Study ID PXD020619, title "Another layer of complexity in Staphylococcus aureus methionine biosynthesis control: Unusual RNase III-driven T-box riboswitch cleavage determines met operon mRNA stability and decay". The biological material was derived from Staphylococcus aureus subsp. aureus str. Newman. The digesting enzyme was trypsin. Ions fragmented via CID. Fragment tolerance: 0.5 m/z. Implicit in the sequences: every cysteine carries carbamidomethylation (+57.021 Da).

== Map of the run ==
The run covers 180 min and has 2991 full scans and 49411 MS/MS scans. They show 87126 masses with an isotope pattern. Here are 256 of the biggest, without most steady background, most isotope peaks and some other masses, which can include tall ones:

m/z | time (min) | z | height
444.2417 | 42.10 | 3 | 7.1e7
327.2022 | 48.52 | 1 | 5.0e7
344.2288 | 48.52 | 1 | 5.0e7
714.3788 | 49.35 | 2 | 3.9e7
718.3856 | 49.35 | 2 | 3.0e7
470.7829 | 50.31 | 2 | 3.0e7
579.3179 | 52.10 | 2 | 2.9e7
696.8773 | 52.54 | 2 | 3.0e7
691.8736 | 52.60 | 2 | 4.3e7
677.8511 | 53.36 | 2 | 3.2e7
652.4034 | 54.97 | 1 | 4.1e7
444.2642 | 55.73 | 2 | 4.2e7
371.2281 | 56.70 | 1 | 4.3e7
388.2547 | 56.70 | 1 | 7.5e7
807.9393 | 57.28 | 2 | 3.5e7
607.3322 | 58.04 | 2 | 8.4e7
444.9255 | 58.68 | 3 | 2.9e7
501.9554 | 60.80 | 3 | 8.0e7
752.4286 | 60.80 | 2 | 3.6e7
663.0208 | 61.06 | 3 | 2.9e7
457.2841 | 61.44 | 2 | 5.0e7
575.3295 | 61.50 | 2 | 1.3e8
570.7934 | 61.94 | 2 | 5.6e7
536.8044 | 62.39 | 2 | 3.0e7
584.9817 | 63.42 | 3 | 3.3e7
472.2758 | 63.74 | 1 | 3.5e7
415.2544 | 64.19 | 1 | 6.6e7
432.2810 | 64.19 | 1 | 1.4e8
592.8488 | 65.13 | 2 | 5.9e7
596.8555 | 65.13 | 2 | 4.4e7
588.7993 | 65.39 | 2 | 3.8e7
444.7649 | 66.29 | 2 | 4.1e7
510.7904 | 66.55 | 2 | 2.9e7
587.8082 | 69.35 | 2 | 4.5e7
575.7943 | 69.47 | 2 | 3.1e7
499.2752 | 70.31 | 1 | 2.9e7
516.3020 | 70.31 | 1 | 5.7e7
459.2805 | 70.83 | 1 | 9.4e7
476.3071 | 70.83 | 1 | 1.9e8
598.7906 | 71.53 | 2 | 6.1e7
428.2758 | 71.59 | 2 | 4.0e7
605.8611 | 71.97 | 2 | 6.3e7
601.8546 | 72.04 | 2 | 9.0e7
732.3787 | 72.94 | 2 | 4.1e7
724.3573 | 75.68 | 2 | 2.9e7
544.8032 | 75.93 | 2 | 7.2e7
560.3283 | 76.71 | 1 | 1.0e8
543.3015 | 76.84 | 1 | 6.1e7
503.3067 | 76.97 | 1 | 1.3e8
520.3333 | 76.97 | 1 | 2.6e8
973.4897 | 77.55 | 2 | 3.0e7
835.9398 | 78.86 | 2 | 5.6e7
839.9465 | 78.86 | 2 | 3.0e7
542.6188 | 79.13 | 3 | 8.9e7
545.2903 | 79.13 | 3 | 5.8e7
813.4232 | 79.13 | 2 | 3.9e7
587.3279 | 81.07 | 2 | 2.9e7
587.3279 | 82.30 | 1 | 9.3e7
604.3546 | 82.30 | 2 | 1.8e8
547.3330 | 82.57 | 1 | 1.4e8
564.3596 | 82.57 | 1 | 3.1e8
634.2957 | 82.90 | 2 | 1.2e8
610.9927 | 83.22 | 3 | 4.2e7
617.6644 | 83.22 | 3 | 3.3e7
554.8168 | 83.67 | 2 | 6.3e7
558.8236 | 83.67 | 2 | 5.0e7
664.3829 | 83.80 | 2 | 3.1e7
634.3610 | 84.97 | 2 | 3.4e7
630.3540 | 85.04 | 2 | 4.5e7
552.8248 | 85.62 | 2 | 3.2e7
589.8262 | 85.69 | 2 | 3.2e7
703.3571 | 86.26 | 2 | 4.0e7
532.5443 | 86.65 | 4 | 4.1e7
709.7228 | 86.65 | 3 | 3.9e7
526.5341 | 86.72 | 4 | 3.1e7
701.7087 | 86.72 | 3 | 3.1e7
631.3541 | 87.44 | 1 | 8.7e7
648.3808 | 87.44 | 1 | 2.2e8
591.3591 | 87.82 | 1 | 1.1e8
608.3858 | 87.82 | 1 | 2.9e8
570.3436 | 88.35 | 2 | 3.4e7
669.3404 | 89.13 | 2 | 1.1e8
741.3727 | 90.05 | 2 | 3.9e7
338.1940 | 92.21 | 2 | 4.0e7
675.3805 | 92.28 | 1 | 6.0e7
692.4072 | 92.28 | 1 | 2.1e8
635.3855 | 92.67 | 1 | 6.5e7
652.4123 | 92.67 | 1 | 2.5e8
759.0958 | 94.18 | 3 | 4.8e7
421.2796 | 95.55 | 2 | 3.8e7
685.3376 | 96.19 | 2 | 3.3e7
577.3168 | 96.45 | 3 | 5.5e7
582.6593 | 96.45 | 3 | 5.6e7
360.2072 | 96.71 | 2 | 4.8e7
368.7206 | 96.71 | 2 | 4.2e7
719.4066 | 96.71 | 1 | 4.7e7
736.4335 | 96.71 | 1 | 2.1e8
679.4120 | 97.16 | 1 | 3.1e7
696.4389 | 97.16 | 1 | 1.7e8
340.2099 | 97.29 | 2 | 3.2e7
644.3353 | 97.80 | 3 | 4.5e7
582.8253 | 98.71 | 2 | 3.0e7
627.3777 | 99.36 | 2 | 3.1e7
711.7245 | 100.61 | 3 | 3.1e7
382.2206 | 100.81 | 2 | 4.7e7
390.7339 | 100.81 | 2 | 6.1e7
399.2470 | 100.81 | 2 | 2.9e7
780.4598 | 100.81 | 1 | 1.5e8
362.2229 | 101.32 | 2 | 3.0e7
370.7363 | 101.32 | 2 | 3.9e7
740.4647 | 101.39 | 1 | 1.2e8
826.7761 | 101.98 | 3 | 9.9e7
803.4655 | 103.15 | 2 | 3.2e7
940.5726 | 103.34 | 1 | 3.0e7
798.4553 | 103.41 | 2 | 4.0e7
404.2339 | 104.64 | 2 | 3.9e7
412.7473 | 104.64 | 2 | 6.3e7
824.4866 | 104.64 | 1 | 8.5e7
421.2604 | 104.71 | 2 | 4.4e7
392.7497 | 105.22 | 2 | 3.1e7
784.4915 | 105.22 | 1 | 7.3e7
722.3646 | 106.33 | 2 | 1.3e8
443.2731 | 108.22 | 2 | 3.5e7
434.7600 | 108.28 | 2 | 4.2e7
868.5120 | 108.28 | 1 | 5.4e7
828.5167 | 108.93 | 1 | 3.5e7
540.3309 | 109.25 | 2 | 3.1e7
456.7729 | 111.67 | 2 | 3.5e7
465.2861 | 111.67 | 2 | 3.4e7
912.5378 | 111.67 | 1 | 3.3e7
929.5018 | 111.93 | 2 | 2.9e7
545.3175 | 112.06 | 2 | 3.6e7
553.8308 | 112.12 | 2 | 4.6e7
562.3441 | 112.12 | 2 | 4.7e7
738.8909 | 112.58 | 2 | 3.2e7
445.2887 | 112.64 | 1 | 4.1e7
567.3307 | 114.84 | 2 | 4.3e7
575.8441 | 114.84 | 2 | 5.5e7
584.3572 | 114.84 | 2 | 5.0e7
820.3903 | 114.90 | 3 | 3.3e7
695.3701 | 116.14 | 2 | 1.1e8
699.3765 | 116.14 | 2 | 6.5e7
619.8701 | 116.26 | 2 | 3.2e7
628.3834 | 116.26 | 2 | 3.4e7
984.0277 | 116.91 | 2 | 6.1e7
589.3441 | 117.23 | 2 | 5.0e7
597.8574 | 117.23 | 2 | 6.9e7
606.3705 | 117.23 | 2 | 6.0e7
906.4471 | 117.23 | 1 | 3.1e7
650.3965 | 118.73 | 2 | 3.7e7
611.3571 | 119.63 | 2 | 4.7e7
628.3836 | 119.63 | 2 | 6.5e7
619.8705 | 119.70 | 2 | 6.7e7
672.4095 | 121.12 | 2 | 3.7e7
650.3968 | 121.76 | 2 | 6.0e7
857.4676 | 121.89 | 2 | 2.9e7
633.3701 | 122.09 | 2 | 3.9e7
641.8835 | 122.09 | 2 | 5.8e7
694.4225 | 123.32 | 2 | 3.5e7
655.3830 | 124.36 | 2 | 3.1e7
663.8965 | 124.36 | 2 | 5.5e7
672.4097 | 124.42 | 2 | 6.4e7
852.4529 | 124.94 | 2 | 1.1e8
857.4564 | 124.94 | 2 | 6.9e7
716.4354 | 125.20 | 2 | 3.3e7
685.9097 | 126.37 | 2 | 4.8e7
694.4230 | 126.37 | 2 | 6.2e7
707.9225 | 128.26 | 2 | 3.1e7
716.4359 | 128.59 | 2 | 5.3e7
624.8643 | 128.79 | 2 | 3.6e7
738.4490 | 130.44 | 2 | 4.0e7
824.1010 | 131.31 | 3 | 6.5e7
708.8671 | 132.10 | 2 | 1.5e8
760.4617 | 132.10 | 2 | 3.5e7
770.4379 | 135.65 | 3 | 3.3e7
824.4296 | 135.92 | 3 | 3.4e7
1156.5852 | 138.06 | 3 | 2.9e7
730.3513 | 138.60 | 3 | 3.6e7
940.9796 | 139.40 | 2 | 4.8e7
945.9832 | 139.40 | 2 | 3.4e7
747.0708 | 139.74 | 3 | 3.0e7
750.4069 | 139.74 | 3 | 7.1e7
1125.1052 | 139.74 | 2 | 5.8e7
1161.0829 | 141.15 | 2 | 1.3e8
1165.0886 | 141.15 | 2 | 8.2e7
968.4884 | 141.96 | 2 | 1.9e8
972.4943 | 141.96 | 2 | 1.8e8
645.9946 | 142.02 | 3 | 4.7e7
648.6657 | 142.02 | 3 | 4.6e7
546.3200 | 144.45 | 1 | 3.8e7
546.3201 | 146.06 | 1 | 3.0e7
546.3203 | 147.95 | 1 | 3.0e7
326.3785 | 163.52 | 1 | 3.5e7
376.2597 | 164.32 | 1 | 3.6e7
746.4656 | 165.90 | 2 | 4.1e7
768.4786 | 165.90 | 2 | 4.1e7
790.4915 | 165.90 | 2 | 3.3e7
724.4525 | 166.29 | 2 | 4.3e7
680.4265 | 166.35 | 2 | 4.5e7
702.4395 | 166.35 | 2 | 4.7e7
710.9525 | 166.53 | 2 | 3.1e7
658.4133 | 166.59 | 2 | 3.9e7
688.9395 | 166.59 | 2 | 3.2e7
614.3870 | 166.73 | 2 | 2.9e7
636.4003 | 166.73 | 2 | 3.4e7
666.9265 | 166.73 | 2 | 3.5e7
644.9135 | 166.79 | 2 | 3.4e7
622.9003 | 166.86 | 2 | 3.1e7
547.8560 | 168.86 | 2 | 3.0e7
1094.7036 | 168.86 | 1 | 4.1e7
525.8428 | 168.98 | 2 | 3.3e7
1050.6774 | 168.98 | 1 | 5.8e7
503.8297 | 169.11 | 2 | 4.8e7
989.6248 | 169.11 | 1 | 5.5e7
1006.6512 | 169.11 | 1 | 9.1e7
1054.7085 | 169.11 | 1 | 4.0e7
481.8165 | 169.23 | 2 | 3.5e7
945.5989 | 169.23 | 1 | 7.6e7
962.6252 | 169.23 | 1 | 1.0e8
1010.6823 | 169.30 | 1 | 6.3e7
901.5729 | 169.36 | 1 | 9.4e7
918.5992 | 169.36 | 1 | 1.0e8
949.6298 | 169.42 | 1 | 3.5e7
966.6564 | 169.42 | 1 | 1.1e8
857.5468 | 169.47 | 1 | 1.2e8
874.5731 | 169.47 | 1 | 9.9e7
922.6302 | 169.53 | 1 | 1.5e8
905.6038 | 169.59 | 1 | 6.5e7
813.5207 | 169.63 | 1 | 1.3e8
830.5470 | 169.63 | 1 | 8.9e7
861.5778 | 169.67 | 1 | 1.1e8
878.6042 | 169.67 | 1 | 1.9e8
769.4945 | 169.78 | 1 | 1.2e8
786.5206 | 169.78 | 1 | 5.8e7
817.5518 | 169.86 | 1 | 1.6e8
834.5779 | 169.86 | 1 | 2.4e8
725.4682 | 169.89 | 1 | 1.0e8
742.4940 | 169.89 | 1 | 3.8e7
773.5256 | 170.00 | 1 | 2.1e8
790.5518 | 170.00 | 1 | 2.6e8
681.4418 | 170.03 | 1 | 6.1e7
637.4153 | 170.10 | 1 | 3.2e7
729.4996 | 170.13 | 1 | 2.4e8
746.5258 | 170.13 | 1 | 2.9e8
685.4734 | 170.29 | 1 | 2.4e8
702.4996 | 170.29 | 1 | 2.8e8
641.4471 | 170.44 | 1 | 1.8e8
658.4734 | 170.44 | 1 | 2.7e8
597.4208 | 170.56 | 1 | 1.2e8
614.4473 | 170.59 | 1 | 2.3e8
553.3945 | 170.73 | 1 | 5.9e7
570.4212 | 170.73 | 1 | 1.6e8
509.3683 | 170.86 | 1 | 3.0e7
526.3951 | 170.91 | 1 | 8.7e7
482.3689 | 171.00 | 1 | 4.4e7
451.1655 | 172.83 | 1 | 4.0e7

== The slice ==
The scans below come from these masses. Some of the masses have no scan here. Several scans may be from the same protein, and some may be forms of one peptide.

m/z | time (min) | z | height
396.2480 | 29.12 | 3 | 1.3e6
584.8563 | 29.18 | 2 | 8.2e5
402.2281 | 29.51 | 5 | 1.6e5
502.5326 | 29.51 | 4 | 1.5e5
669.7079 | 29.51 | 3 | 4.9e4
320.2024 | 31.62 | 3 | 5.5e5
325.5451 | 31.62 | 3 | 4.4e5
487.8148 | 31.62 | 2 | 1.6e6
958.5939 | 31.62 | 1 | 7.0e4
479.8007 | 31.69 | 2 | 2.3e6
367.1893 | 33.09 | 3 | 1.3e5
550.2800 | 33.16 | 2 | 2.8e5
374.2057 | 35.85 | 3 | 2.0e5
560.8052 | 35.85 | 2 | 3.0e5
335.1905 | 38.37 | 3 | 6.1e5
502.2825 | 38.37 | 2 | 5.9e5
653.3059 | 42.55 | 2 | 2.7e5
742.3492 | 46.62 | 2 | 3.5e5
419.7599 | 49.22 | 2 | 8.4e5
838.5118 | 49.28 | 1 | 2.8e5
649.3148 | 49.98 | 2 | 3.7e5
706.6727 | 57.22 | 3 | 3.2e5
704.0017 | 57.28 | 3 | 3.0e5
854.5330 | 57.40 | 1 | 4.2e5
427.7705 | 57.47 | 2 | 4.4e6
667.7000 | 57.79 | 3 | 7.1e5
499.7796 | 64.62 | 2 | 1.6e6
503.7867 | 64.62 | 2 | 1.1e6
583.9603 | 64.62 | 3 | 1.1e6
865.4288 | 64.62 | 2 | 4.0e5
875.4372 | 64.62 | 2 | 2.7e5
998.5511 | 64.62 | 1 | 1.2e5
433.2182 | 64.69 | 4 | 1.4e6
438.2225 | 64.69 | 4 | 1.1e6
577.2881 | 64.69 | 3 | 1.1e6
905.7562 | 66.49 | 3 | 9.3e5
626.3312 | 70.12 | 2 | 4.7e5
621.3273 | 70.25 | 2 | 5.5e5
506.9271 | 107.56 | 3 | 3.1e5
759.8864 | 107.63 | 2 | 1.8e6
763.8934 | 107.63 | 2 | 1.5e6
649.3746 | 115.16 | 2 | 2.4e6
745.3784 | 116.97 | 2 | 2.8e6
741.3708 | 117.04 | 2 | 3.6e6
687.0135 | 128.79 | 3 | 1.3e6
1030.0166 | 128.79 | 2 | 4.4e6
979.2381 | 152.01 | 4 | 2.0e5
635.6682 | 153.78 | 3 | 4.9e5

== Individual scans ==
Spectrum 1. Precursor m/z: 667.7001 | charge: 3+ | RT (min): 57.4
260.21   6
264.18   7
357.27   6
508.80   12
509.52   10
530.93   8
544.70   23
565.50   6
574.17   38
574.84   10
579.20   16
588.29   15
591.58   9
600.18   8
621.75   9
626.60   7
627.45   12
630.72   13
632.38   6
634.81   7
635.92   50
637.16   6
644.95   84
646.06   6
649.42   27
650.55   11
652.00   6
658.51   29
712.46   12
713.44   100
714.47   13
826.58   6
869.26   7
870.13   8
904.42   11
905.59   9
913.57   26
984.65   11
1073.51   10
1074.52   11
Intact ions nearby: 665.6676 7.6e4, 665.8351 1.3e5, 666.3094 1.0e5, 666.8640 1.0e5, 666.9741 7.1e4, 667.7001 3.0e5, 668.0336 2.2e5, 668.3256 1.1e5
Matched peaks: 713.44 y7, 357.27 y7²⁺, 826.58 y8 +I, 913.57 y9 +S, 984.65 y10 +A, 264.18 b2 +R(+10.01)P, 904.42 b7, 509.52 b8²⁺ +L, 544.70 b9²⁺ +A, 588.29 b10²⁺ +S, 644.95 b11²⁺ +I, 574.17 y16-H2O³⁺, 635.92 b11-H2O²⁺, 714.47 y7 iso1
Call: R(+10.01)PK(+8.01)PDYELASIPTVSSSK(+8.01)
Confidence: good, 90%

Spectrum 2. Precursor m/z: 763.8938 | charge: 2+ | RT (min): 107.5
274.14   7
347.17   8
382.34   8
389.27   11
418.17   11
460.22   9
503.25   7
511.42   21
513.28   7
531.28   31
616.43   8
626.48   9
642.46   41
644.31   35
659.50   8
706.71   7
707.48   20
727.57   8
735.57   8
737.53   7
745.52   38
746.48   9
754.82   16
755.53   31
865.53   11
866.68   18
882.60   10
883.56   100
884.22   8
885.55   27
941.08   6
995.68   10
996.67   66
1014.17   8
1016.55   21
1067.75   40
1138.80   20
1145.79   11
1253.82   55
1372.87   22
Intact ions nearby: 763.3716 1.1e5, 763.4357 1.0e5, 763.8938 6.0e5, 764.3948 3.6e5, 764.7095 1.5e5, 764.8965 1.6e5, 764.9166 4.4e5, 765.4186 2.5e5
Matched peaks: 382.34 y3 +NIK(+8.01), 511.42 y4 +E, 642.46 y5 +M, 755.53 y6 +L, 883.56 y7 +Q, 996.67 y8 +I, 1067.75 y9 +A, 1138.80 y10 +A, 1253.82 y11 +D, 707.48 y12²⁺ +C, 274.14 b2 +IC, 389.27 b3 +D, 460.22 b4 +A, 531.28 b5 +A, 644.31 b6 +I, 885.55 b8 +QL, 1016.55 b9 +M, 1145.79 b10 +E, 1372.87 b12 +NI, 737.53 y6-H2O, 865.53 y7-H2O, 513.28 b5-H2O, 626.48 b6-H2O, 503.25 a5, 616.43 a6, 754.82 precursor-H2O²⁺
Call: ICDAAIQLMENIK(+8.01)
Confidence: firm, 99%

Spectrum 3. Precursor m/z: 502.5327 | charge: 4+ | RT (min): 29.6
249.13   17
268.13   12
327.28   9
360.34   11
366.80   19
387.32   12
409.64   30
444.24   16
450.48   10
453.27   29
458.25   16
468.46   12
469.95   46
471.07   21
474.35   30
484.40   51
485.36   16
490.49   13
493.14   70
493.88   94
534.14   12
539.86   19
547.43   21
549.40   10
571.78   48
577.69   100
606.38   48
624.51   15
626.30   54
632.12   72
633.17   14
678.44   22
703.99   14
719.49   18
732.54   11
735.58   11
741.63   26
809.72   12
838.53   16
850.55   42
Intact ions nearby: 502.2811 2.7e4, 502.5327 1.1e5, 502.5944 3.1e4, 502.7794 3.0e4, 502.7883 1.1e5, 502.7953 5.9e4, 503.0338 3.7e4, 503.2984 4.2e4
Matched peaks: none made
Call: unknown

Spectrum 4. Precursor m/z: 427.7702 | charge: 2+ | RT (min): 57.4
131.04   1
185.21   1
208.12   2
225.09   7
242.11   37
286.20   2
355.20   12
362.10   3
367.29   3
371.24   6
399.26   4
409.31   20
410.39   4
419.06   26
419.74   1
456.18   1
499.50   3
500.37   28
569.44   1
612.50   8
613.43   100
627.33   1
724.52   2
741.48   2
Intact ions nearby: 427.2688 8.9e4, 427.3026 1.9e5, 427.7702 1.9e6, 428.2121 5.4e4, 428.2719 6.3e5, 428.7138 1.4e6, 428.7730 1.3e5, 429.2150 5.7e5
Matched peaks: 185.21 y1 +R(+10.01), 286.20 y2 +T, 399.26 y3 +L, 500.37 y4 +T, 613.43 y5 +I, 371.24 y6²⁺ +Q, 242.11 b2 +LQ, 355.20 b3 +I, 569.44 b5 +TL, 225.09 b2-NH3, 419.06 precursor-H2O²⁺
Call: LQITLTR(+10.01)
Confidence: firm, 99%

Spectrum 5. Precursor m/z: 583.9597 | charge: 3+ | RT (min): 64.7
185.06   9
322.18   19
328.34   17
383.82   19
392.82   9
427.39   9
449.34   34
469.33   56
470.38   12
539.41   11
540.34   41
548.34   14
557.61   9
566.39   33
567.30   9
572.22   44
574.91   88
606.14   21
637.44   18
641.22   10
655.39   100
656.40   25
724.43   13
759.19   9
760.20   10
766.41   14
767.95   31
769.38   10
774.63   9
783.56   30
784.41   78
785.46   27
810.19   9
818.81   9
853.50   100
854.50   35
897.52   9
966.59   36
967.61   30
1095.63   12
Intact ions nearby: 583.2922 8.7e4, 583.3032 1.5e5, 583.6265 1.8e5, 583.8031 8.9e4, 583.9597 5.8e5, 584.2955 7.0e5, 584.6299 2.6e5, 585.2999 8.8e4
Matched peaks: 185.06 y1 +R(+10.01), 322.18 y2 +H, 469.33 y3 +F, 540.34 y4 +A, 655.39 y5 +D, 328.34 y5²⁺, 784.41 y6 +E, 392.82 y6²⁺, 897.52 y7 +L, 449.34 y7²⁺, 557.61 y9²⁺ +SE, 769.38 y12²⁺ +R(+10.01)EE, 818.81 y13²⁺ +V, 637.44 b5, 724.43 b6 +S, 853.50 b7 +E, 427.39 b7²⁺, 966.59 b8 +L, 1095.63 b9 +E, 606.14 b10²⁺ +D, 641.22 b11²⁺ +A, 783.56 b13²⁺ +FH, 766.41 y6-H2O, 810.19 y13-H2O²⁺, 539.41 b9-H2O²⁺, 774.63 b13-H2O²⁺, 548.34 b9²⁺ or y9-H2O²⁺, 470.38 y3 iso1, 656.40 y5 iso1, 785.46 y6 iso1, 854.50 b7 iso1
Call: IVR(+10.01)EESELEDAFHR(+10.01)
Confidence: firm, 99%

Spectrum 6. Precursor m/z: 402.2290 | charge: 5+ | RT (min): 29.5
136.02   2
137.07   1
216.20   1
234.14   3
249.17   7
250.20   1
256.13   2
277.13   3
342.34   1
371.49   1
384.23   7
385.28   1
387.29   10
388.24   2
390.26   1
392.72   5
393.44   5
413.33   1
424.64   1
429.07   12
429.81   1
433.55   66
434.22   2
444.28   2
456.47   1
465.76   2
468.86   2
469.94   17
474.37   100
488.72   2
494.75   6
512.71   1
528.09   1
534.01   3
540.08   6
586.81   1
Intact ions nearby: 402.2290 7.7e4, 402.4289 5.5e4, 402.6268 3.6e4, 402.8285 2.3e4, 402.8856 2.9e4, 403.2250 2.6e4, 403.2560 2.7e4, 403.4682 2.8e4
Matched peaks: 494.75 y13³⁺, 540.08 y14³⁺ +K(+8.01), 277.13 b2 +IY, 469.94 b12³⁺, 234.14 y2-H2O, 249.17 a2
Call: IYIK(+8.01)DENVHTNANVK(+8.01)PK(+8.01)
Confidence: firm, 99%

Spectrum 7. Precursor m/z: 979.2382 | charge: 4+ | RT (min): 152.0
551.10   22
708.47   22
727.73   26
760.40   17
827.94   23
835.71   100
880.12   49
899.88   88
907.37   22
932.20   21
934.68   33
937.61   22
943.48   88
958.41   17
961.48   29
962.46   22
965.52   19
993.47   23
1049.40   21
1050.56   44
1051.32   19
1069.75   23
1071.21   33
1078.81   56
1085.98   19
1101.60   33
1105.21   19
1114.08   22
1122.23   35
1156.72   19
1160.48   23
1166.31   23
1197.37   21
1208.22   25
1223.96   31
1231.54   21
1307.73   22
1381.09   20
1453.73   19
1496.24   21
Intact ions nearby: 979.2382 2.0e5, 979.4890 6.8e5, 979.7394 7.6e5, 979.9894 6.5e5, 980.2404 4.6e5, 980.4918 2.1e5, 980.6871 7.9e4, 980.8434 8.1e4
Matched peaks: 937.61 y8, 551.10 y9²⁺ +Y, 835.71 y15²⁺, 993.47 y18²⁺ +TSQ, 1078.81 y20²⁺ +GL, 1122.23 y21²⁺ +S, 1231.54 y23²⁺ +SM, 1453.73 b15, 880.12 b18²⁺ +SMS, 1069.75 y20-H2O²⁺
Call: QAIDAGVDIIDTAVASMSGLTSQPSANSLYYALNGFPR
Confidence: tentative, 60%

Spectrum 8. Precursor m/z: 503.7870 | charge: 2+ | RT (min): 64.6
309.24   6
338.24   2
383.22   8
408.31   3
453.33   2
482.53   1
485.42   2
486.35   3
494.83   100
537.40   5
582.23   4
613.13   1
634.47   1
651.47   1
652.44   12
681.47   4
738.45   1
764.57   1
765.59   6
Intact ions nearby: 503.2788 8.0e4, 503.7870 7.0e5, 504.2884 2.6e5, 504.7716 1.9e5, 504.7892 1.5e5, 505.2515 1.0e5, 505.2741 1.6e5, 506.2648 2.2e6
Matched peaks: 309.24 y3 +GPK(+8.01), 408.31 y4 +V, 537.40 y5 +E, 652.44 y6 +D, 765.59 y7 +L, 383.22 y7²⁺, 338.24 b3-NH3, 453.33 b4-NH3, 582.23 b5-NH3, 681.47 b6-NH3, 738.45 b7-NH3, 494.83 precursor-H2O²⁺
Call: QLLDEVGPK(+8.01)
Confidence: firm, 99%

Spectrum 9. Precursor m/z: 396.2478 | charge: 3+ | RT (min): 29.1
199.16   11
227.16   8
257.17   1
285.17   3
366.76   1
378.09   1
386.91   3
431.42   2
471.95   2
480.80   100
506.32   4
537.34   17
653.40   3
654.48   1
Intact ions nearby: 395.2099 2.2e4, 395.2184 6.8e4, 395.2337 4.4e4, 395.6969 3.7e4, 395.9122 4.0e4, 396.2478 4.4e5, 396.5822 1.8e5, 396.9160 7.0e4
Matched peaks: 480.80 y8²⁺, 537.34 y9²⁺ +I, 227.16 b2 +II, 653.40 b6-NH3, 199.16 a2, 654.48 b6-NH3 iso1
Call: IIVETNK(+8.01)PVR(+10.01)
Confidence: fair, 75%
Runners-up: LLVETNK(+8.01)PVR(+10.01) - speculative, 15%

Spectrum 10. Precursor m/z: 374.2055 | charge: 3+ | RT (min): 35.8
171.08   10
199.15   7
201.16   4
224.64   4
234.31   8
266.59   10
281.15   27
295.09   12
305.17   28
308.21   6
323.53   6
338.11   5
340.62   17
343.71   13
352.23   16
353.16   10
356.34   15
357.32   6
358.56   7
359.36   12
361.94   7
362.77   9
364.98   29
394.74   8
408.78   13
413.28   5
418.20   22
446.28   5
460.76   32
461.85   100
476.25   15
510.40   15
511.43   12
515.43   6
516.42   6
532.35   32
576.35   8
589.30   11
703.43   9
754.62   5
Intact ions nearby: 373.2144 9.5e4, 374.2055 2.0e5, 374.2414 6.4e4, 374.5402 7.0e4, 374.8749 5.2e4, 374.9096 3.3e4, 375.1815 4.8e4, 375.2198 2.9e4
Matched peaks: 234.31 y2 +SK, 305.17 y3 +A, 418.20 y4 +I, 532.35 y5 +N, 266.59 y5²⁺, 446.28 y8²⁺ +DMI, 510.40 y9²⁺ +K, 340.62 y9³⁺, 476.25 b4, 589.30 b5 +I, 295.09 b5²⁺, 703.43 b6 +N, 352.23 b6²⁺, 408.78 b7²⁺ +I
Call: TKDMINIASK
Confidence: firm, 99%

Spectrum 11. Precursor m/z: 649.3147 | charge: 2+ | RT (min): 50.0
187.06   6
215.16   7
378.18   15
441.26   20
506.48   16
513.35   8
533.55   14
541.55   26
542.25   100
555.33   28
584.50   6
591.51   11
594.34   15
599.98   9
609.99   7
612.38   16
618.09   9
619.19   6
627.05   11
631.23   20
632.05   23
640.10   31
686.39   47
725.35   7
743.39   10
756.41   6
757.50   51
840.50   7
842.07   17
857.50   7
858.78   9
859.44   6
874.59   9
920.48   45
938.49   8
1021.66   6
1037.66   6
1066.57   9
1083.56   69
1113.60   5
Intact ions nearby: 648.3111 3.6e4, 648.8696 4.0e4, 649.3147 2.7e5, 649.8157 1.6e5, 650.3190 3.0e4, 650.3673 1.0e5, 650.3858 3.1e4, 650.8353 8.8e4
Matched peaks: 441.26 y4, 555.33 y5 +N, 686.39 y6 +M, 757.50 y7 +A, 920.48 y8 +Y, 1083.56 y9 +Y, 542.25 y9²⁺, 215.16 b2 +TI, 378.18 b3 +Y, 612.38 b5 +YA, 743.39 b6 +M, 857.50 b7 +N, 1113.60 b10 +GQA, 1066.57 y9-NH3, 594.34 b5-H2O, 725.35 b6-H2O, 840.50 b7-NH3, 187.06 a2, 513.35 a4, 584.50 a5, 640.10 precursor-H2O²⁺
Call: TIYYAMNGQAR(+10.01)
Confidence: firm, 99%

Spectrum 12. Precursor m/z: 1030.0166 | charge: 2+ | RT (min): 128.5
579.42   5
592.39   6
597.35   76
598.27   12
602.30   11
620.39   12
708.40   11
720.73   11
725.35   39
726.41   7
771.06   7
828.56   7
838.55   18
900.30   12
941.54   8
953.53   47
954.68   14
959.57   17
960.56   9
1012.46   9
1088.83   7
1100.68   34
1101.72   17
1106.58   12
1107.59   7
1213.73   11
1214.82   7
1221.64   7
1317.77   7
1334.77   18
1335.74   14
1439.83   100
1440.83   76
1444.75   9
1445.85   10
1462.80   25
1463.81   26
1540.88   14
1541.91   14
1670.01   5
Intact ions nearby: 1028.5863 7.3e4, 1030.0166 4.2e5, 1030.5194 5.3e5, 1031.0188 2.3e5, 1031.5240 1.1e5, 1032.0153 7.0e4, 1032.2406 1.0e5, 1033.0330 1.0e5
Matched peaks: 597.35 y5, 725.35 y6 +Q, 838.55 y7 +I, 953.53 y8 +D, 1100.68 y9 +F, 1213.73 y10 +L, 1439.83 y12 +PE, 720.73 y12²⁺, 1540.88 y13 +T, 771.06 y13²⁺, 1670.01 y14 +E, 900.30 y15²⁺ +E, 620.39 b5, 959.57 b8 +PEL, 1106.58 b9 +F, 1221.64 b10 +D, 1334.77 b11 +I, 1462.80 b12 +Q, 579.42 y5-H2O, 708.40 y6-NH3, 602.30 b5-H2O, 828.56 b7-H2O, 941.54 b8-H2O, 1317.77 b11-NH3, 1444.75 b12-H2O, 1445.85 b12-NH3, 592.39 a5, 598.27 y5 iso1, 726.41 y6 iso1, 954.68 y8 iso1, 960.56 b8 iso1, 1101.72 y9 iso1, 1107.59 b9 iso1, 1214.82 y10 iso1, 1335.74 b11 iso1, 1440.83 y12 iso1, 1463.81 b12 iso1, 1541.91 y13 iso1
Call: FIEETPELFDIQPSLDR(+10.01)
Confidence: firm, 99%

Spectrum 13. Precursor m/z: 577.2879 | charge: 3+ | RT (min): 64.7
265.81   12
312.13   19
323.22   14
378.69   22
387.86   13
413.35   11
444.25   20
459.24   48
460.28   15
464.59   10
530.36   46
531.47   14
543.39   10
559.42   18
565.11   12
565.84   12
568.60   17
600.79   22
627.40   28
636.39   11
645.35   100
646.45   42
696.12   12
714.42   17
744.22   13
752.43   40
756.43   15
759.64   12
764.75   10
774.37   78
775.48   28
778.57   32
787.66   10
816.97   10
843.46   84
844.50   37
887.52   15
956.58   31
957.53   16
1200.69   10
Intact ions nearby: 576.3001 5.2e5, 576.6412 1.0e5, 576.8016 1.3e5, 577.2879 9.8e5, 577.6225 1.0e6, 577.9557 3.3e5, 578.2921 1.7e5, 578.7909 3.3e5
Matched peaks: 312.13 y2 +HR, 459.24 y3 +F, 530.36 y4 +A, 265.81 y4²⁺, 645.35 y5 +D, 323.22 y5²⁺, 774.37 y6 +E, 387.86 y6²⁺, 887.52 y7 +L, 444.25 y7²⁺, 759.64 y12²⁺, 627.40 b5, 714.42 b6 +S, 843.46 b7 +E, 956.58 b8 +L, 1200.69 b10 +ED, 600.79 b10²⁺, 636.39 b11²⁺ +A, 778.57 b13²⁺ +FH, 756.43 y6-H2O, 413.35 b7-H2O²⁺, 543.39 b9²⁺ or y9-H2O²⁺, 460.28 y3 iso1, 531.47 y4 iso1, 646.45 y5 iso1, 775.48 y6 iso1, 844.50 b7 iso1, 957.53 b8 iso1
Call: IVREESELEDAFHR
Confidence: firm, 99%

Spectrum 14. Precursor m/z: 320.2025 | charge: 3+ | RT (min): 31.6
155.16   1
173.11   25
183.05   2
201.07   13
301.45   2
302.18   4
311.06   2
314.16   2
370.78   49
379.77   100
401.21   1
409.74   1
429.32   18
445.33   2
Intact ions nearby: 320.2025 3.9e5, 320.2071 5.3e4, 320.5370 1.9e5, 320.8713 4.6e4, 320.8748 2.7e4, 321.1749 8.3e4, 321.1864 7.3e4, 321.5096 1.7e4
Matched peaks: 445.33 y4, 379.77 y7²⁺ +EAL, 429.32 y8²⁺ +V, 401.21 b4, 370.78 y7-H2O²⁺, 173.11 a2, 302.18 a3, 201.07 b2 or b4²⁺
Call: TVEALGLKK
Confidence: firm, 99%

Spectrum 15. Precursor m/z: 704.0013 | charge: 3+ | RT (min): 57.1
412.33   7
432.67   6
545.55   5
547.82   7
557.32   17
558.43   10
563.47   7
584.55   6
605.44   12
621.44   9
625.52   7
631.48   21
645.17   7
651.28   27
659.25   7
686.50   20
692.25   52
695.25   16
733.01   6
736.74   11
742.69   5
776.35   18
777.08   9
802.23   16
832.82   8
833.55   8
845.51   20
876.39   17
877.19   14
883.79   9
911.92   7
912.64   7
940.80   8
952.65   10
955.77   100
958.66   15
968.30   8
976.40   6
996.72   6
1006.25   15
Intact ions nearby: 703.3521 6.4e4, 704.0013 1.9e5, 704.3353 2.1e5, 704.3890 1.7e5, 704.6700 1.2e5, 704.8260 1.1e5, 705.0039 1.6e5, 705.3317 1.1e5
Matched peaks: 432.67 y7²⁺, 736.74 y13²⁺, 802.23 y14²⁺ +M, 883.79 y15²⁺ +Y, 911.92 y16²⁺ +G, 955.77 y17²⁺ +S, 1006.25 y18²⁺ +T
Call: VTSGYMGGHIENPTYEQVK
Confidence: good, 90%

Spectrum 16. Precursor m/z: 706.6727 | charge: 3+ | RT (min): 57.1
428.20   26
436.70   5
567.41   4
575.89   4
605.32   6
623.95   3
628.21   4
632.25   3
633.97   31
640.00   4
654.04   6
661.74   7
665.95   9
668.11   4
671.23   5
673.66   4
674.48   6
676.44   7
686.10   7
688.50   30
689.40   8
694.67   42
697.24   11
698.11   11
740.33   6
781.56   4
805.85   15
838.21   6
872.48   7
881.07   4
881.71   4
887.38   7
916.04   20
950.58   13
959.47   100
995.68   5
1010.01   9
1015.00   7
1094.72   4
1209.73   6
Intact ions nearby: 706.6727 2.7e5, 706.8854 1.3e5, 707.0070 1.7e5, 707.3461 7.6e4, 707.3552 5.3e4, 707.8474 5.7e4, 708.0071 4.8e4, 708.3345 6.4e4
Compared with scan 15, this peptide measures about 8.01 Da heavier. Shifted by that mass, divided by the ion's charge: scan 15's y13²⁺ to 740.33, y14²⁺ to 805.85, y15²⁺ to 887.38, y16²⁺ to 916.04, y17²⁺ to 959.47.
Matched peaks: 872.48 y7, 740.33 y13²⁺, 805.85 y14²⁺ +M, 887.38 y15²⁺ +Y, 916.04 y16²⁺ +G, 959.47 y17²⁺ +S, 1010.01 y18²⁺ +T, 623.95 b12²⁺, 950.58 y17-H2O²⁺, 633.97 y17-H2O³⁺
Call: VTSGYMGGHIENPTYEQVK(+8.01)
Confidence: good, 90%

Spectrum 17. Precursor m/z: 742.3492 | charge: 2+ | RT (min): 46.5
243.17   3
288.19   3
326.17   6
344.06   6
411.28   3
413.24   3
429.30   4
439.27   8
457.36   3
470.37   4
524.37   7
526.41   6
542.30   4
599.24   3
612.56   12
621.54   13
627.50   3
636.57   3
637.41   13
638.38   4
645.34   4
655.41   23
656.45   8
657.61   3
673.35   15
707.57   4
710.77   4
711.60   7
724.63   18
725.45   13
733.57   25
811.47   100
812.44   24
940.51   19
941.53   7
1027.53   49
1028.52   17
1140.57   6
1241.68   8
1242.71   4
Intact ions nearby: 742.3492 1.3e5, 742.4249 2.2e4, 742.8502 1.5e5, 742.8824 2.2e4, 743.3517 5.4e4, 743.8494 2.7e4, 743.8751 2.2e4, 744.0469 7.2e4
Matched peaks: 470.37 y4, 599.24 y5 +E, 811.47 y7 +PD, 940.51 y8 +E, 1027.53 y9 +S, 1140.57 y10 +I, 1241.68 y11 +T, 621.54 y11²⁺, 243.17 b2 +LE, 457.36 b4 +TI, 673.35 b6 +SE, 612.56 y11-H2O²⁺, 326.17 b3-H2O, 439.27 b4-H2O, 526.41 b5-H2O, 655.41 b6-H2O, 429.30 a4, 645.34 a6, 733.57 precursor-H2O²⁺, 812.44 y7 iso1, 941.53 y8 iso1, 1028.52 y9 iso1, 1242.71 y11 iso1
Call: LETISEPDENGNR(+10.01)
Confidence: firm, 99%

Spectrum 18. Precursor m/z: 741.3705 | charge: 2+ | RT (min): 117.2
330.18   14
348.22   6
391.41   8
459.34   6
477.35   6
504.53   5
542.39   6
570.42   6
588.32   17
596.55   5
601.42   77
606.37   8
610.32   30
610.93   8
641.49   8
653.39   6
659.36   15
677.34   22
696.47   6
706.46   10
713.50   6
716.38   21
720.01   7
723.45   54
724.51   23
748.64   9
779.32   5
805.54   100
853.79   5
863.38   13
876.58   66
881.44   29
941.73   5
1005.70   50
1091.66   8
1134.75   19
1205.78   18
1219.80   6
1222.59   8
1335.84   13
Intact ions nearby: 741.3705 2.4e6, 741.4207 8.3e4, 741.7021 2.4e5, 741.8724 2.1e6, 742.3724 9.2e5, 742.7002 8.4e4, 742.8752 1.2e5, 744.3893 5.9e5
Matched peaks: 391.41 y3 +MIK, 504.53 y4 +L, 601.42 y5 +P, 748.64 y6 +F, 805.54 y7 +G, 876.58 y8 +A, 1005.70 y9 +E, 1134.75 y10 +E, 1205.78 y11 +A, 348.22 b3 +EFA, 477.35 b4 +E, 606.37 b5 +E, 677.34 b6 +A, 881.44 b8 +GF, 1091.66 b10 +PL, 1222.59 b11 +M, 1335.84 b12 +I, 330.18 b3-H2O, 459.34 b4-H2O, 588.32 b5-H2O, 659.36 b6-H2O, 716.38 b7-H2O, 863.38 b8-H2O, 706.46 a7
Call: EFAEEAGFPLMIK
Confidence: firm, 99%

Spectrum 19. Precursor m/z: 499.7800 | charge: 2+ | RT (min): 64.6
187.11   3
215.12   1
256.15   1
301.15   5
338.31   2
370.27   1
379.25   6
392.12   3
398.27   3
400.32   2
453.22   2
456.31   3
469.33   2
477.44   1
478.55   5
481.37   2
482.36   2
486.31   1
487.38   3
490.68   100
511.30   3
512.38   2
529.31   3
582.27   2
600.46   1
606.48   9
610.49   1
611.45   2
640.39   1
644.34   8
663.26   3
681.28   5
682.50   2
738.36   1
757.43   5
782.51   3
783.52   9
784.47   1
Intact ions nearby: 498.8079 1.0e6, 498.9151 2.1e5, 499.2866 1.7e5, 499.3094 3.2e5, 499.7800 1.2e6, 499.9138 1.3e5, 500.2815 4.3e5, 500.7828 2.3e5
Compared with scan 8, the neutral mass is about 8.01 Da lighter. Shifted by that mass: that scan's y3 to 301.15, y4 to 400.32, y5 to 529.31, y6 to 644.34, y7 to 757.43.
Matched peaks: 301.15 y3 +GPK, 400.32 y4 +V, 529.31 y5 +E, 644.34 y6 +D, 757.43 y7 +L, 379.25 y7²⁺, 511.30 y5-H2O, 453.22 b4-NH3, 582.27 b5-NH3, 681.28 b6-NH3, 490.68 precursor-H2O²⁺
Call: QLLDEVGPK
Confidence: firm, 99%

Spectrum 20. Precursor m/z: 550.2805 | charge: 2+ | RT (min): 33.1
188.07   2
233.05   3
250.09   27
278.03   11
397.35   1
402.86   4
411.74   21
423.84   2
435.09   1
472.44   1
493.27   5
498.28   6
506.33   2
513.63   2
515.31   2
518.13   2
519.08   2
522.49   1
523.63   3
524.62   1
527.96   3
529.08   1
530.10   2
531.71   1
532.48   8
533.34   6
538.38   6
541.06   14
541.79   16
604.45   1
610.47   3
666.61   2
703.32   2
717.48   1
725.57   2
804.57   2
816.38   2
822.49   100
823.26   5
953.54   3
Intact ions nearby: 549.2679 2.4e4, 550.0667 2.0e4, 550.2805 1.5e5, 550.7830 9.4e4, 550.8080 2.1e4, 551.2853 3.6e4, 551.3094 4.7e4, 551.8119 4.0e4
Matched peaks: 610.47 y5, 822.49 y7 +PD, 411.74 y7²⁺, 493.27 y8²⁺ +Y, 278.03 b2 +NY, 953.54 b8, 804.57 y7-H2O, 402.86 y7-H2O²⁺, 250.09 a2, 541.06 precursor-H2O²⁺
Call: NYPDNVIHK
Confidence: firm, 99%

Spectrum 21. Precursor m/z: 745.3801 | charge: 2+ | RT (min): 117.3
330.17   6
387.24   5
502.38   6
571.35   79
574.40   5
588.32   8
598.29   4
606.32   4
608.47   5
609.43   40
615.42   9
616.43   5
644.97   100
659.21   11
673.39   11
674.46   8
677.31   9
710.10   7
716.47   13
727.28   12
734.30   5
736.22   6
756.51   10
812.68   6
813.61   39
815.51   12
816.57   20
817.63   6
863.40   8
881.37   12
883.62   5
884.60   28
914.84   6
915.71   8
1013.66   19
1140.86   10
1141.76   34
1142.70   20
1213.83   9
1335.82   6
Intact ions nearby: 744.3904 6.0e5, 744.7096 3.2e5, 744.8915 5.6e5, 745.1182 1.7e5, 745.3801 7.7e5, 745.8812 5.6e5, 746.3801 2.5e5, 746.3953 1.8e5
Relative to scan 18, this peptide measures about 8.02 Da heavier. Shared peaks include that scan's b5, b6, b8 and b12. Shifted by that mass: that scan's y5 to 609.43, y6 to 756.51, y7 to 813.61, y8 to 884.60, y9 to 1013.66.
Matched peaks: 609.43 y5, 756.51 y6 +F, 813.61 y7 +G, 884.60 y8 +A, 1013.66 y9 +E, 1142.70 y10 +E, 1213.83 y11 +A, 606.32 b5, 677.31 b6 +A, 734.30 b7 +G, 881.37 b8 +F, 1335.82 b12, 330.17 b3-H2O, 588.32 b5-H2O, 659.21 b6-H2O, 716.47 b7-H2O, 863.40 b8-H2O
Call: EFAEEAGFPLMIK(+8.01)
Confidence: firm, 99%

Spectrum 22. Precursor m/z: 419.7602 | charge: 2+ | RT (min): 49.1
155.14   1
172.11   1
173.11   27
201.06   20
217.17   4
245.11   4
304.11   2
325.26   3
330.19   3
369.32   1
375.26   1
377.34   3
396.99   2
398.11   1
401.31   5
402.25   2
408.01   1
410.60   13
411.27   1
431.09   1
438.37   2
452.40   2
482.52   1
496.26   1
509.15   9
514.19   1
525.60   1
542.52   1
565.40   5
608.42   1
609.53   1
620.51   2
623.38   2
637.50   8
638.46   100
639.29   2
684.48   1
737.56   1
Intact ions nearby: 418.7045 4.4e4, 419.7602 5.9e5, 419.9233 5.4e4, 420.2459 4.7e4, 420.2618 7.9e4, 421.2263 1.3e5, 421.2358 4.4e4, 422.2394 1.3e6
Matched peaks: 325.26 y3 +GLK(+8.01), 509.15 y5 +AL, 638.46 y6 +E, 201.06 b2 +TV, 330.19 b3 +E, 401.31 b4 +A, 173.11 a2, 410.60 precursor-H2O²⁺, 402.25 b4 iso1, 639.29 y6 iso1
Call: TVEALGLK(+8.01)
Confidence: firm, 99%

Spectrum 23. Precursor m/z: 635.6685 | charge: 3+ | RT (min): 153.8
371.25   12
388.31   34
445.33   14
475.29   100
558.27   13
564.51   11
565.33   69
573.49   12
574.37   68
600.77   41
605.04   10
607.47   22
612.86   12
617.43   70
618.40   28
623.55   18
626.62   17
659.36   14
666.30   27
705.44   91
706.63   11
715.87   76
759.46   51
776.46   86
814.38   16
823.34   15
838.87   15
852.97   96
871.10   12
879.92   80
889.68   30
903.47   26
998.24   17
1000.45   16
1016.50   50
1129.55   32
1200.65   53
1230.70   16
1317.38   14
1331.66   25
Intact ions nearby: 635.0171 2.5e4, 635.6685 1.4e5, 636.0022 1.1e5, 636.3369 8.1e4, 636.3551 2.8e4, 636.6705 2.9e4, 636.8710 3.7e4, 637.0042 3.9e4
Matched peaks: 388.31 y3 +QIK, 475.29 y4 +S, 574.37 y5 +V, 705.44 y6 +M, 776.46 y7 +A, 889.68 y8 +L, 445.33 y8²⁺, 852.97 y15²⁺, 558.27 b5, 659.36 b6 +T, 903.47 b8 +DE, 1016.50 b9 +I, 1129.55 b10 +L, 565.33 b10²⁺, 1200.65 b11 +A, 600.77 b11²⁺, 1331.66 b12 +M, 666.30 b12²⁺, 715.87 b13²⁺ +V, 759.46 b14²⁺ +S, 823.34 b15²⁺ +Q, 879.92 b16²⁺ +I, 371.25 y3-NH3, 814.38 b15-H2O²⁺, 871.10 b16-H2O²⁺, 706.63 y6 iso1
Call: SIEEVTDEILAMVSQIK
Confidence: firm, 99%

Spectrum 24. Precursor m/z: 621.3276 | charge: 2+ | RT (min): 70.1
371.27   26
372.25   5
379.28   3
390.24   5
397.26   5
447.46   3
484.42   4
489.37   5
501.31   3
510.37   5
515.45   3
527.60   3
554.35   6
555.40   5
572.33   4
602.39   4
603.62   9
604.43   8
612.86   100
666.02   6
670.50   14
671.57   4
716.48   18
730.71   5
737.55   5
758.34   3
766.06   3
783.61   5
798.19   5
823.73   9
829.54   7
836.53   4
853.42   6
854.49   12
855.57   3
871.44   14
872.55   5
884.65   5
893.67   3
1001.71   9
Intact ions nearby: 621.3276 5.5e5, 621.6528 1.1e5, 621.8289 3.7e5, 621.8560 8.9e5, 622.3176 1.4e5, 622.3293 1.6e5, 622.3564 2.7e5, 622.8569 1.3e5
Matched peaks: 371.27 y3 +PVR, 484.42 y4 +I, 670.50 y6 +DA, 783.61 y7 +I, 884.65 y8 +T, 572.33 b5, 758.34 b7 +DA, 871.44 b8 +I, 554.35 b5-H2O, 853.42 b8-H2O, 854.49 b8-NH3, 372.25 y3 iso1, 671.57 y6 iso1, 855.57 b8-NH3 iso1, 872.55 b8 iso1
Call: DNQTIDAIPVR
Confidence: firm, 99%

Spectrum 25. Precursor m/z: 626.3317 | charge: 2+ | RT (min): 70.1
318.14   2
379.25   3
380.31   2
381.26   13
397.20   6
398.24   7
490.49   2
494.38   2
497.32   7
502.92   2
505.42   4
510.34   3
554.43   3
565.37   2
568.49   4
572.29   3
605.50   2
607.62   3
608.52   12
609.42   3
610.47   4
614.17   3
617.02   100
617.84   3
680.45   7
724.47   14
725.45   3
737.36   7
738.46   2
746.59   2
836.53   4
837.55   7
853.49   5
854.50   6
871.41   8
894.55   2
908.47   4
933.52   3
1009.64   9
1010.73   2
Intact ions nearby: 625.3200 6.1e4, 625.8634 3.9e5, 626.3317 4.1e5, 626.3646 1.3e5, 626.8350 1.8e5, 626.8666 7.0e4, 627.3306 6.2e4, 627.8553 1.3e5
Relative to scan 24, the neutral mass is about 10.01 Da heavier. The peaks in common include scan 24's b5 and b8. Moved by the same mass: that scan's y3 to 381.26, y4 to 494.38, y6 to 680.45.
Matched peaks: 381.26 y3 +PVR(+10.01), 494.38 y4 +I, 680.45 y6 +DA, 572.29 b5, 871.41 b8 +DAI, 853.49 b8-H2O, 854.50 b8-NH3, 617.02 precursor-H2O²⁺
Call: DNQTIDAIPVR(+10.01)
Confidence: firm, 99%

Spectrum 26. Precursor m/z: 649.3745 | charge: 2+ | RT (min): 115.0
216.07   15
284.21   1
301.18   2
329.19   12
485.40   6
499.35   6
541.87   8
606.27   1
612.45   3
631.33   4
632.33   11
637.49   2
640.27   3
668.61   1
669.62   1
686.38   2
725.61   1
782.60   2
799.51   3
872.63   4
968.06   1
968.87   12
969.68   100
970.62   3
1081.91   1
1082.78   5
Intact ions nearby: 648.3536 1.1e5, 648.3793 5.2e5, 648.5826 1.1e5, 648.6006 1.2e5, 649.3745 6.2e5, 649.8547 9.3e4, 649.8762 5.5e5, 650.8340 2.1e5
Matched peaks: 499.35 y4, 612.45 y5 +I, 872.63 y7 +FL, 969.68 y8 +P, 485.40 y8²⁺, 1082.78 y9 +I, 541.87 y9²⁺, 216.07 b2 +TN, 329.19 b3 +I, 686.38 b6 +PFL, 799.51 b7 +I, 782.60 b7-NH3, 301.18 a3, 970.62 y8 iso1
Call: TNIPFLINVMK(+8.01)
Confidence: firm, 99%

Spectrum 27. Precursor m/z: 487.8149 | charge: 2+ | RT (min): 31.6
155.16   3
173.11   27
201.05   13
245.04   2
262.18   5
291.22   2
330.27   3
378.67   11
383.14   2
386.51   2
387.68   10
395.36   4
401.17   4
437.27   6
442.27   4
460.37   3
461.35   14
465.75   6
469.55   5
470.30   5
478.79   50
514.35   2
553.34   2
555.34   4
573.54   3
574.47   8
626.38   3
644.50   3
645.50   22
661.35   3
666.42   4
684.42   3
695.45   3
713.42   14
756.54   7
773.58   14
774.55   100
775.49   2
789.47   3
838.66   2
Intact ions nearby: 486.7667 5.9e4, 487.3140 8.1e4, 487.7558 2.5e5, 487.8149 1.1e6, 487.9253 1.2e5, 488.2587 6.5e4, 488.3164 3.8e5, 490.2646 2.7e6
Against scan 14, the neutral mass is about 16.03 Da heavier. Shared peaks include scan 14's b4. Shifted by that mass, divided by the ion's charge: scan 14's y4 to 461.35, y7²⁺ to 387.68, y8²⁺ to 437.27.
Matched peaks: 155.16 y1 +K(+8.01), 291.22 y2 +K(+8.01), 461.35 y4 +GL, 574.47 y5 +L, 645.50 y6 +A, 774.55 y7 +E, 387.68 y7²⁺, 437.27 y8²⁺ +V, 201.05 b2 +TV, 330.27 b3 +E, 401.17 b4 +A, 514.35 b5 +L, 684.42 b7 +GL, 756.54 y7-H2O, 383.14 b4-H2O, 553.34 b6-H2O, 666.42 b7-H2O, 173.11 a2, 478.79 precursor-H2O²⁺, 775.49 y7 iso1
Call: TVEALGLK(+8.01)K(+8.01)
Confidence: firm, 99%

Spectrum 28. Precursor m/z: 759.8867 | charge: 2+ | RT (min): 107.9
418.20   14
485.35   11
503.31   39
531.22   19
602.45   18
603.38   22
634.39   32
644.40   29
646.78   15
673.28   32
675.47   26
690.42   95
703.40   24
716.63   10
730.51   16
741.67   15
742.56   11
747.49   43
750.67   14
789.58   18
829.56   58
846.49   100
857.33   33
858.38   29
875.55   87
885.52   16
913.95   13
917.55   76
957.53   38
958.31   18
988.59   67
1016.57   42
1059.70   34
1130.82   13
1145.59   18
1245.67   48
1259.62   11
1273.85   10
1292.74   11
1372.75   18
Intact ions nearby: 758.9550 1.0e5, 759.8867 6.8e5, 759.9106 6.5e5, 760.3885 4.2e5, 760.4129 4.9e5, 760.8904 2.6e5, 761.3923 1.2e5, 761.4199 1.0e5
Compared with scan 2, this peptide measures about 8.01 Da lighter. The peaks in common include scan 2's b5, b6, b8, b9, b10 and b12. Shifted by that mass: scan 2's y4 to 503.31, y5 to 634.39, y6 to 747.49, y7 to 875.55, y8 to 988.59.
Matched peaks: 503.31 y4, 634.39 y5 +M, 747.49 y6 +L, 875.55 y7 +Q, 988.59 y8 +I, 1059.70 y9 +A, 1130.82 y10 +A, 1245.67 y11 +D, 703.40 y12²⁺ +C, 531.22 b5, 644.40 b6 +I, 885.52 b8 +QL, 1016.57 b9 +M, 1145.59 b10 +E, 1259.62 b11 +N, 1372.75 b12 +I, 485.35 y4-H2O, 730.51 y6-NH3
Call: ICDAAIQLMENIK
Confidence: firm, 99%

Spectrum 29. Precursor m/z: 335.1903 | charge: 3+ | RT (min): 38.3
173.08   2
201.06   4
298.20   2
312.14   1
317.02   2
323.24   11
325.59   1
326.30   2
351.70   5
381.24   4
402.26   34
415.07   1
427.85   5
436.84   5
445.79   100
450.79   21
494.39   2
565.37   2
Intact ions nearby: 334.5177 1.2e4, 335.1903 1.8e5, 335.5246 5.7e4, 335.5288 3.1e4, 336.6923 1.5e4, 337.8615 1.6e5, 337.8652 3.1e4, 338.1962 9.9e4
Matched peaks: 381.24 y3 +SFK, 494.39 y4 +I, 565.37 y5 +A, 351.70 y6²⁺ +H, 402.26 y7²⁺ +T, 445.79 y8²⁺ +S, 201.06 b2 +LS, 436.84 y8-H2O²⁺, 173.08 a2
Call: LSTHAISFK
Confidence: firm, 99%

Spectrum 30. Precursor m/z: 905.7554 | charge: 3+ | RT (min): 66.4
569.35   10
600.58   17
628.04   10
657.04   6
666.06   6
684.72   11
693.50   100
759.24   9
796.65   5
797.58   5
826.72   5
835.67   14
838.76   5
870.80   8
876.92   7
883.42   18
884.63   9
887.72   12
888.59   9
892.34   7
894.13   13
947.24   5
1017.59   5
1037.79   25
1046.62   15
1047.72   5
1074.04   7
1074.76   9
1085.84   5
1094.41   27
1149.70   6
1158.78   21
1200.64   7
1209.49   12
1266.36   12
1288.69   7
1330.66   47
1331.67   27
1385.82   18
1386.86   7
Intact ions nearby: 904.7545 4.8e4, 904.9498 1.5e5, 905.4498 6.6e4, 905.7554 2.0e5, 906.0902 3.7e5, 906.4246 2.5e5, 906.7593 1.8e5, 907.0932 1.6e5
Matched peaks: 569.35 y5, 796.65 y7 +NL, 1046.62 y9 +YS, 1288.69 y12 +GGQ, 1385.82 y13 +P, 693.50 y13²⁺, 759.24 y14²⁺ +M, 1037.79 y18²⁺, 1094.41 y19²⁺ +I, 1158.78 y20²⁺ +E, 1209.49 y21²⁺ +T, 1266.36 y22²⁺ +N, 876.92 y23³⁺ +P, 600.58 b10²⁺, 1330.66 b11 +M, 666.06 b11²⁺, 835.67 b15²⁺, 1017.59 b18²⁺ +YSN, 1074.04 b19²⁺ +L, 1149.70 y20-H2O²⁺, 883.42 y8 or y16-NH3²⁺, 1047.72 y9 iso1, 1331.67 b11 iso1, 1386.86 y13 iso1
Call: SPNTEIYQHEMPGGQYSNLSQQAK(+8.01)
Confidence: firm, 99%

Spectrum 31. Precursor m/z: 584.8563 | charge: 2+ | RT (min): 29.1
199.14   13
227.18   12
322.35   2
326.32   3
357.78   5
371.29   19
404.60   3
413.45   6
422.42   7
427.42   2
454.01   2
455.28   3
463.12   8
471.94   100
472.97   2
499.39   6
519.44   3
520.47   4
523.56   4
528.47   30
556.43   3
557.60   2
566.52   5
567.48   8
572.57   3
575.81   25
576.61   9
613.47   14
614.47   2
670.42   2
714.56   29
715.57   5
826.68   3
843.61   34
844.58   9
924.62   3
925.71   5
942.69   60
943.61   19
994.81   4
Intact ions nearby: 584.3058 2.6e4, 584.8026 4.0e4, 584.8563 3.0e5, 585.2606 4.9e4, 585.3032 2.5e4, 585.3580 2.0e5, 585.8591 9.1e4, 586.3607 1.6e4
Matched peaks: 371.29 y3 +PVR, 499.39 y4 +K, 613.47 y5 +N, 714.56 y6 +T, 357.78 y6²⁺, 843.61 y7 +E, 422.42 y7²⁺, 942.69 y8 +V, 471.94 y8²⁺, 227.18 b2 +II, 326.32 b3 +V, 455.28 b4 +E, 556.43 b5 +T, 670.42 b6 +N, 994.81 b9 +KPV, 826.68 y7-NH3, 924.62 y8-H2O, 925.71 y8-NH3, 463.12 y8-H2O²⁺, 199.14 a2, 427.42 a4, 528.47 y9²⁺ or a5, 575.81 precursor-H2O²⁺, 614.47 y5 iso1, 715.57 y6 iso1, 844.58 y7 iso1, 943.61 y8 iso1
Call: IIVETNKPVR
Confidence: fair, 65%
Runners-up: LLVETNKPVR - speculative, 30%

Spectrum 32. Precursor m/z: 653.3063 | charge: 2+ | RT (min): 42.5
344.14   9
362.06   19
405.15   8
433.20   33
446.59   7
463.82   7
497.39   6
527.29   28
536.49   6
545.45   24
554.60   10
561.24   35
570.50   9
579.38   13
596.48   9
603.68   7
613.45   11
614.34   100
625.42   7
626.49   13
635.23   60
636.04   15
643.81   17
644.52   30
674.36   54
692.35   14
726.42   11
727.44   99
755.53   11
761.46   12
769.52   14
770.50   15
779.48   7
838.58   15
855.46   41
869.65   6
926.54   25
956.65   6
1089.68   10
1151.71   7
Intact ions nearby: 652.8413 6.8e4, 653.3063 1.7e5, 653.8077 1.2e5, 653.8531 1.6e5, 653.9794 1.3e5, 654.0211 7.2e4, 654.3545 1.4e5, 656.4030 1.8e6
Matched peaks: 527.29 y4, 614.34 y5 +S, 727.44 y6 +L, 855.46 y7 +Q, 926.54 y8 +A, 463.82 y8²⁺, 1089.68 y9 +Y, 545.45 y9²⁺, 579.38 b5, 692.35 b6 +L, 779.48 b7 +S, 1151.71 b10 +DEQ, 536.49 y9-H2O²⁺, 362.06 b3-H2O, 433.20 b4-H2O, 561.24 b5-H2O, 674.36 b6-H2O, 761.46 b7-H2O, 644.52 precursor-H2O²⁺
Call: ESYAQLSDEQK(+8.01)
Confidence: firm, 99%

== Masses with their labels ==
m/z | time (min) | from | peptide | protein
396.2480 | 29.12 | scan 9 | IIVETNK(+8.01)PVR(+10.01) (I or L uncertain) | tarI1
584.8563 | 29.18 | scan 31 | IIVETNKPVR (I or L uncertain) | tarI1
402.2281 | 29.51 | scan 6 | IYIK(+8.01)DENVHTNANVK(+8.01)PK(+8.01) | pycA
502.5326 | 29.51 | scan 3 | not assigned | -
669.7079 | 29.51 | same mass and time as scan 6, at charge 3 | IYIK(+8.01)DENVHTNANVK(+8.01)PK(+8.01) | pycA
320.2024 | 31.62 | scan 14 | TVEALGLKK | rpmD
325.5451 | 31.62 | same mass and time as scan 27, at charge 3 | TVEALGLK(+8.01)K(+8.01) | rpmD
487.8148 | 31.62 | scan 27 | TVEALGLK(+8.01)K(+8.01) | rpmD
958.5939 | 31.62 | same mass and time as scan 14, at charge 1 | TVEALGLKK | rpmD
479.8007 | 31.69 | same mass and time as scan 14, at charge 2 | TVEALGLKK | rpmD
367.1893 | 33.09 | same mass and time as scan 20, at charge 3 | NYPDNVIHK | pycA
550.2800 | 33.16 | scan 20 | NYPDNVIHK | pycA
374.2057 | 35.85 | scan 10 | TKDMINIASK | pycA
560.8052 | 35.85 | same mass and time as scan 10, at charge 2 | TKDMINIASK | pycA
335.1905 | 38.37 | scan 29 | LSTHAISFK | pycA
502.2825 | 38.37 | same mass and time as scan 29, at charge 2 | LSTHAISFK | pycA
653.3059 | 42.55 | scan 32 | ESYAQLSDEQK(+8.01) | tarI1
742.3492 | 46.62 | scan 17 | LETISEPDENGNR(+10.01) | pycA
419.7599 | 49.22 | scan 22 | TVEALGLK(+8.01) | rpmD
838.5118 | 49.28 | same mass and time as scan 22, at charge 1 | TVEALGLK(+8.01) | rpmD
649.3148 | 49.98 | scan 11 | TIYYAMNGQAR(+10.01) | pycA
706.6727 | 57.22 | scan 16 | VTSGYMGGHIENPTYEQVK(+8.01) | msrA1
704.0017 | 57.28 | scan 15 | VTSGYMGGHIENPTYEQVK | msrA1
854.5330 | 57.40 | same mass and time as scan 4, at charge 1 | LQITLTR(+10.01) | rpmD
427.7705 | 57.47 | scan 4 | LQITLTR(+10.01) | rpmD
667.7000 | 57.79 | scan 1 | R(+10.01)PK(+8.01)PDYELASIPTVSSSK(+8.01) | pycA
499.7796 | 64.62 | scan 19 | QLLDEVGPK | pycA
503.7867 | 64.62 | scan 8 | QLLDEVGPK(+8.01) | pycA
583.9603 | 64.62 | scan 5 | IVR(+10.01)EESELEDAFHR(+10.01) | pycA
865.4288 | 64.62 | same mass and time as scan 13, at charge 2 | IVREESELEDAFHR | pycA
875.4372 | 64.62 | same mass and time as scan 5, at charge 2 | IVR(+10.01)EESELEDAFHR(+10.01) | pycA
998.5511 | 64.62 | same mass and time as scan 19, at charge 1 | QLLDEVGPK | pycA
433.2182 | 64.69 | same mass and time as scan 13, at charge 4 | IVREESELEDAFHR | pycA
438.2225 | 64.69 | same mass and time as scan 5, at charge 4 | IVR(+10.01)EESELEDAFHR(+10.01) | pycA
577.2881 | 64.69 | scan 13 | IVREESELEDAFHR | pycA
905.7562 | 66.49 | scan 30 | SPNTEIYQHEMPGGQYSNLSQQAK(+8.01) | pycA
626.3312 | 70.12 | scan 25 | DNQTIDAIPVR(+10.01) | tarI1
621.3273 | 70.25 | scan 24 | DNQTIDAIPVR | tarI1
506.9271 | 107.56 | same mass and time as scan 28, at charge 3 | ICDAAIQLMENIK | pycA
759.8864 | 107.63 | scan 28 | ICDAAIQLMENIK | pycA
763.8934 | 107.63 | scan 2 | ICDAAIQLMENIK(+8.01) | pycA
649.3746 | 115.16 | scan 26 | TNIPFLINVMK(+8.01) | pycA
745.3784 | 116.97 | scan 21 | EFAEEAGFPLMIK(+8.01) | pycA
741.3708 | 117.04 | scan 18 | EFAEEAGFPLMIK | pycA
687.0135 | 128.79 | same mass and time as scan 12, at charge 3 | FIEETPELFDIQPSLDR(+10.01) | pycA
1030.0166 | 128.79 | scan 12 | FIEETPELFDIQPSLDR(+10.01) | pycA
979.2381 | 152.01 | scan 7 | QAIDAGVDIIDTAVASMSGLTSQPSANSLYYALNGFPR (uncertain) | pycA, if the peptide is right
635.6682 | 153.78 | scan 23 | SIEEVTDEILAMVSQIK | cmk

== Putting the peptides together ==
- Scans 1, 2, 5, 6, 8, 10, 11, 12, 13, 17, 18, 19, 20, 21, 26, 28, 29 and 30: 14 peptides of Pyruvate carboxylase (pycA, A0A0H3JRU9). These scans cover residues 149-161, 173-186, 258-270, 398-406, 426-436, 449-465, 487-504, 513-521, 554-563, 623-631, 824-847, 1030-1053 and 1055-1071 of its 1150 residues. Scan 7 may belong here too.
- Scans 4, 14, 22 and 27: 3 peptides of Large ribosomal subunit protein uL30 (rpmD, A6QJ74). These scans cover residues 4-10 and 22-30 of its 59 residues.
- Scans 9, 24, 25, 31 and 32: 3 peptides of Ribitol-5-phosphate cytidylyltransferase 1 (tarI1, Q99WW8). These scans cover residues 150-160, 179-189 and 198-207 of its 238 residues.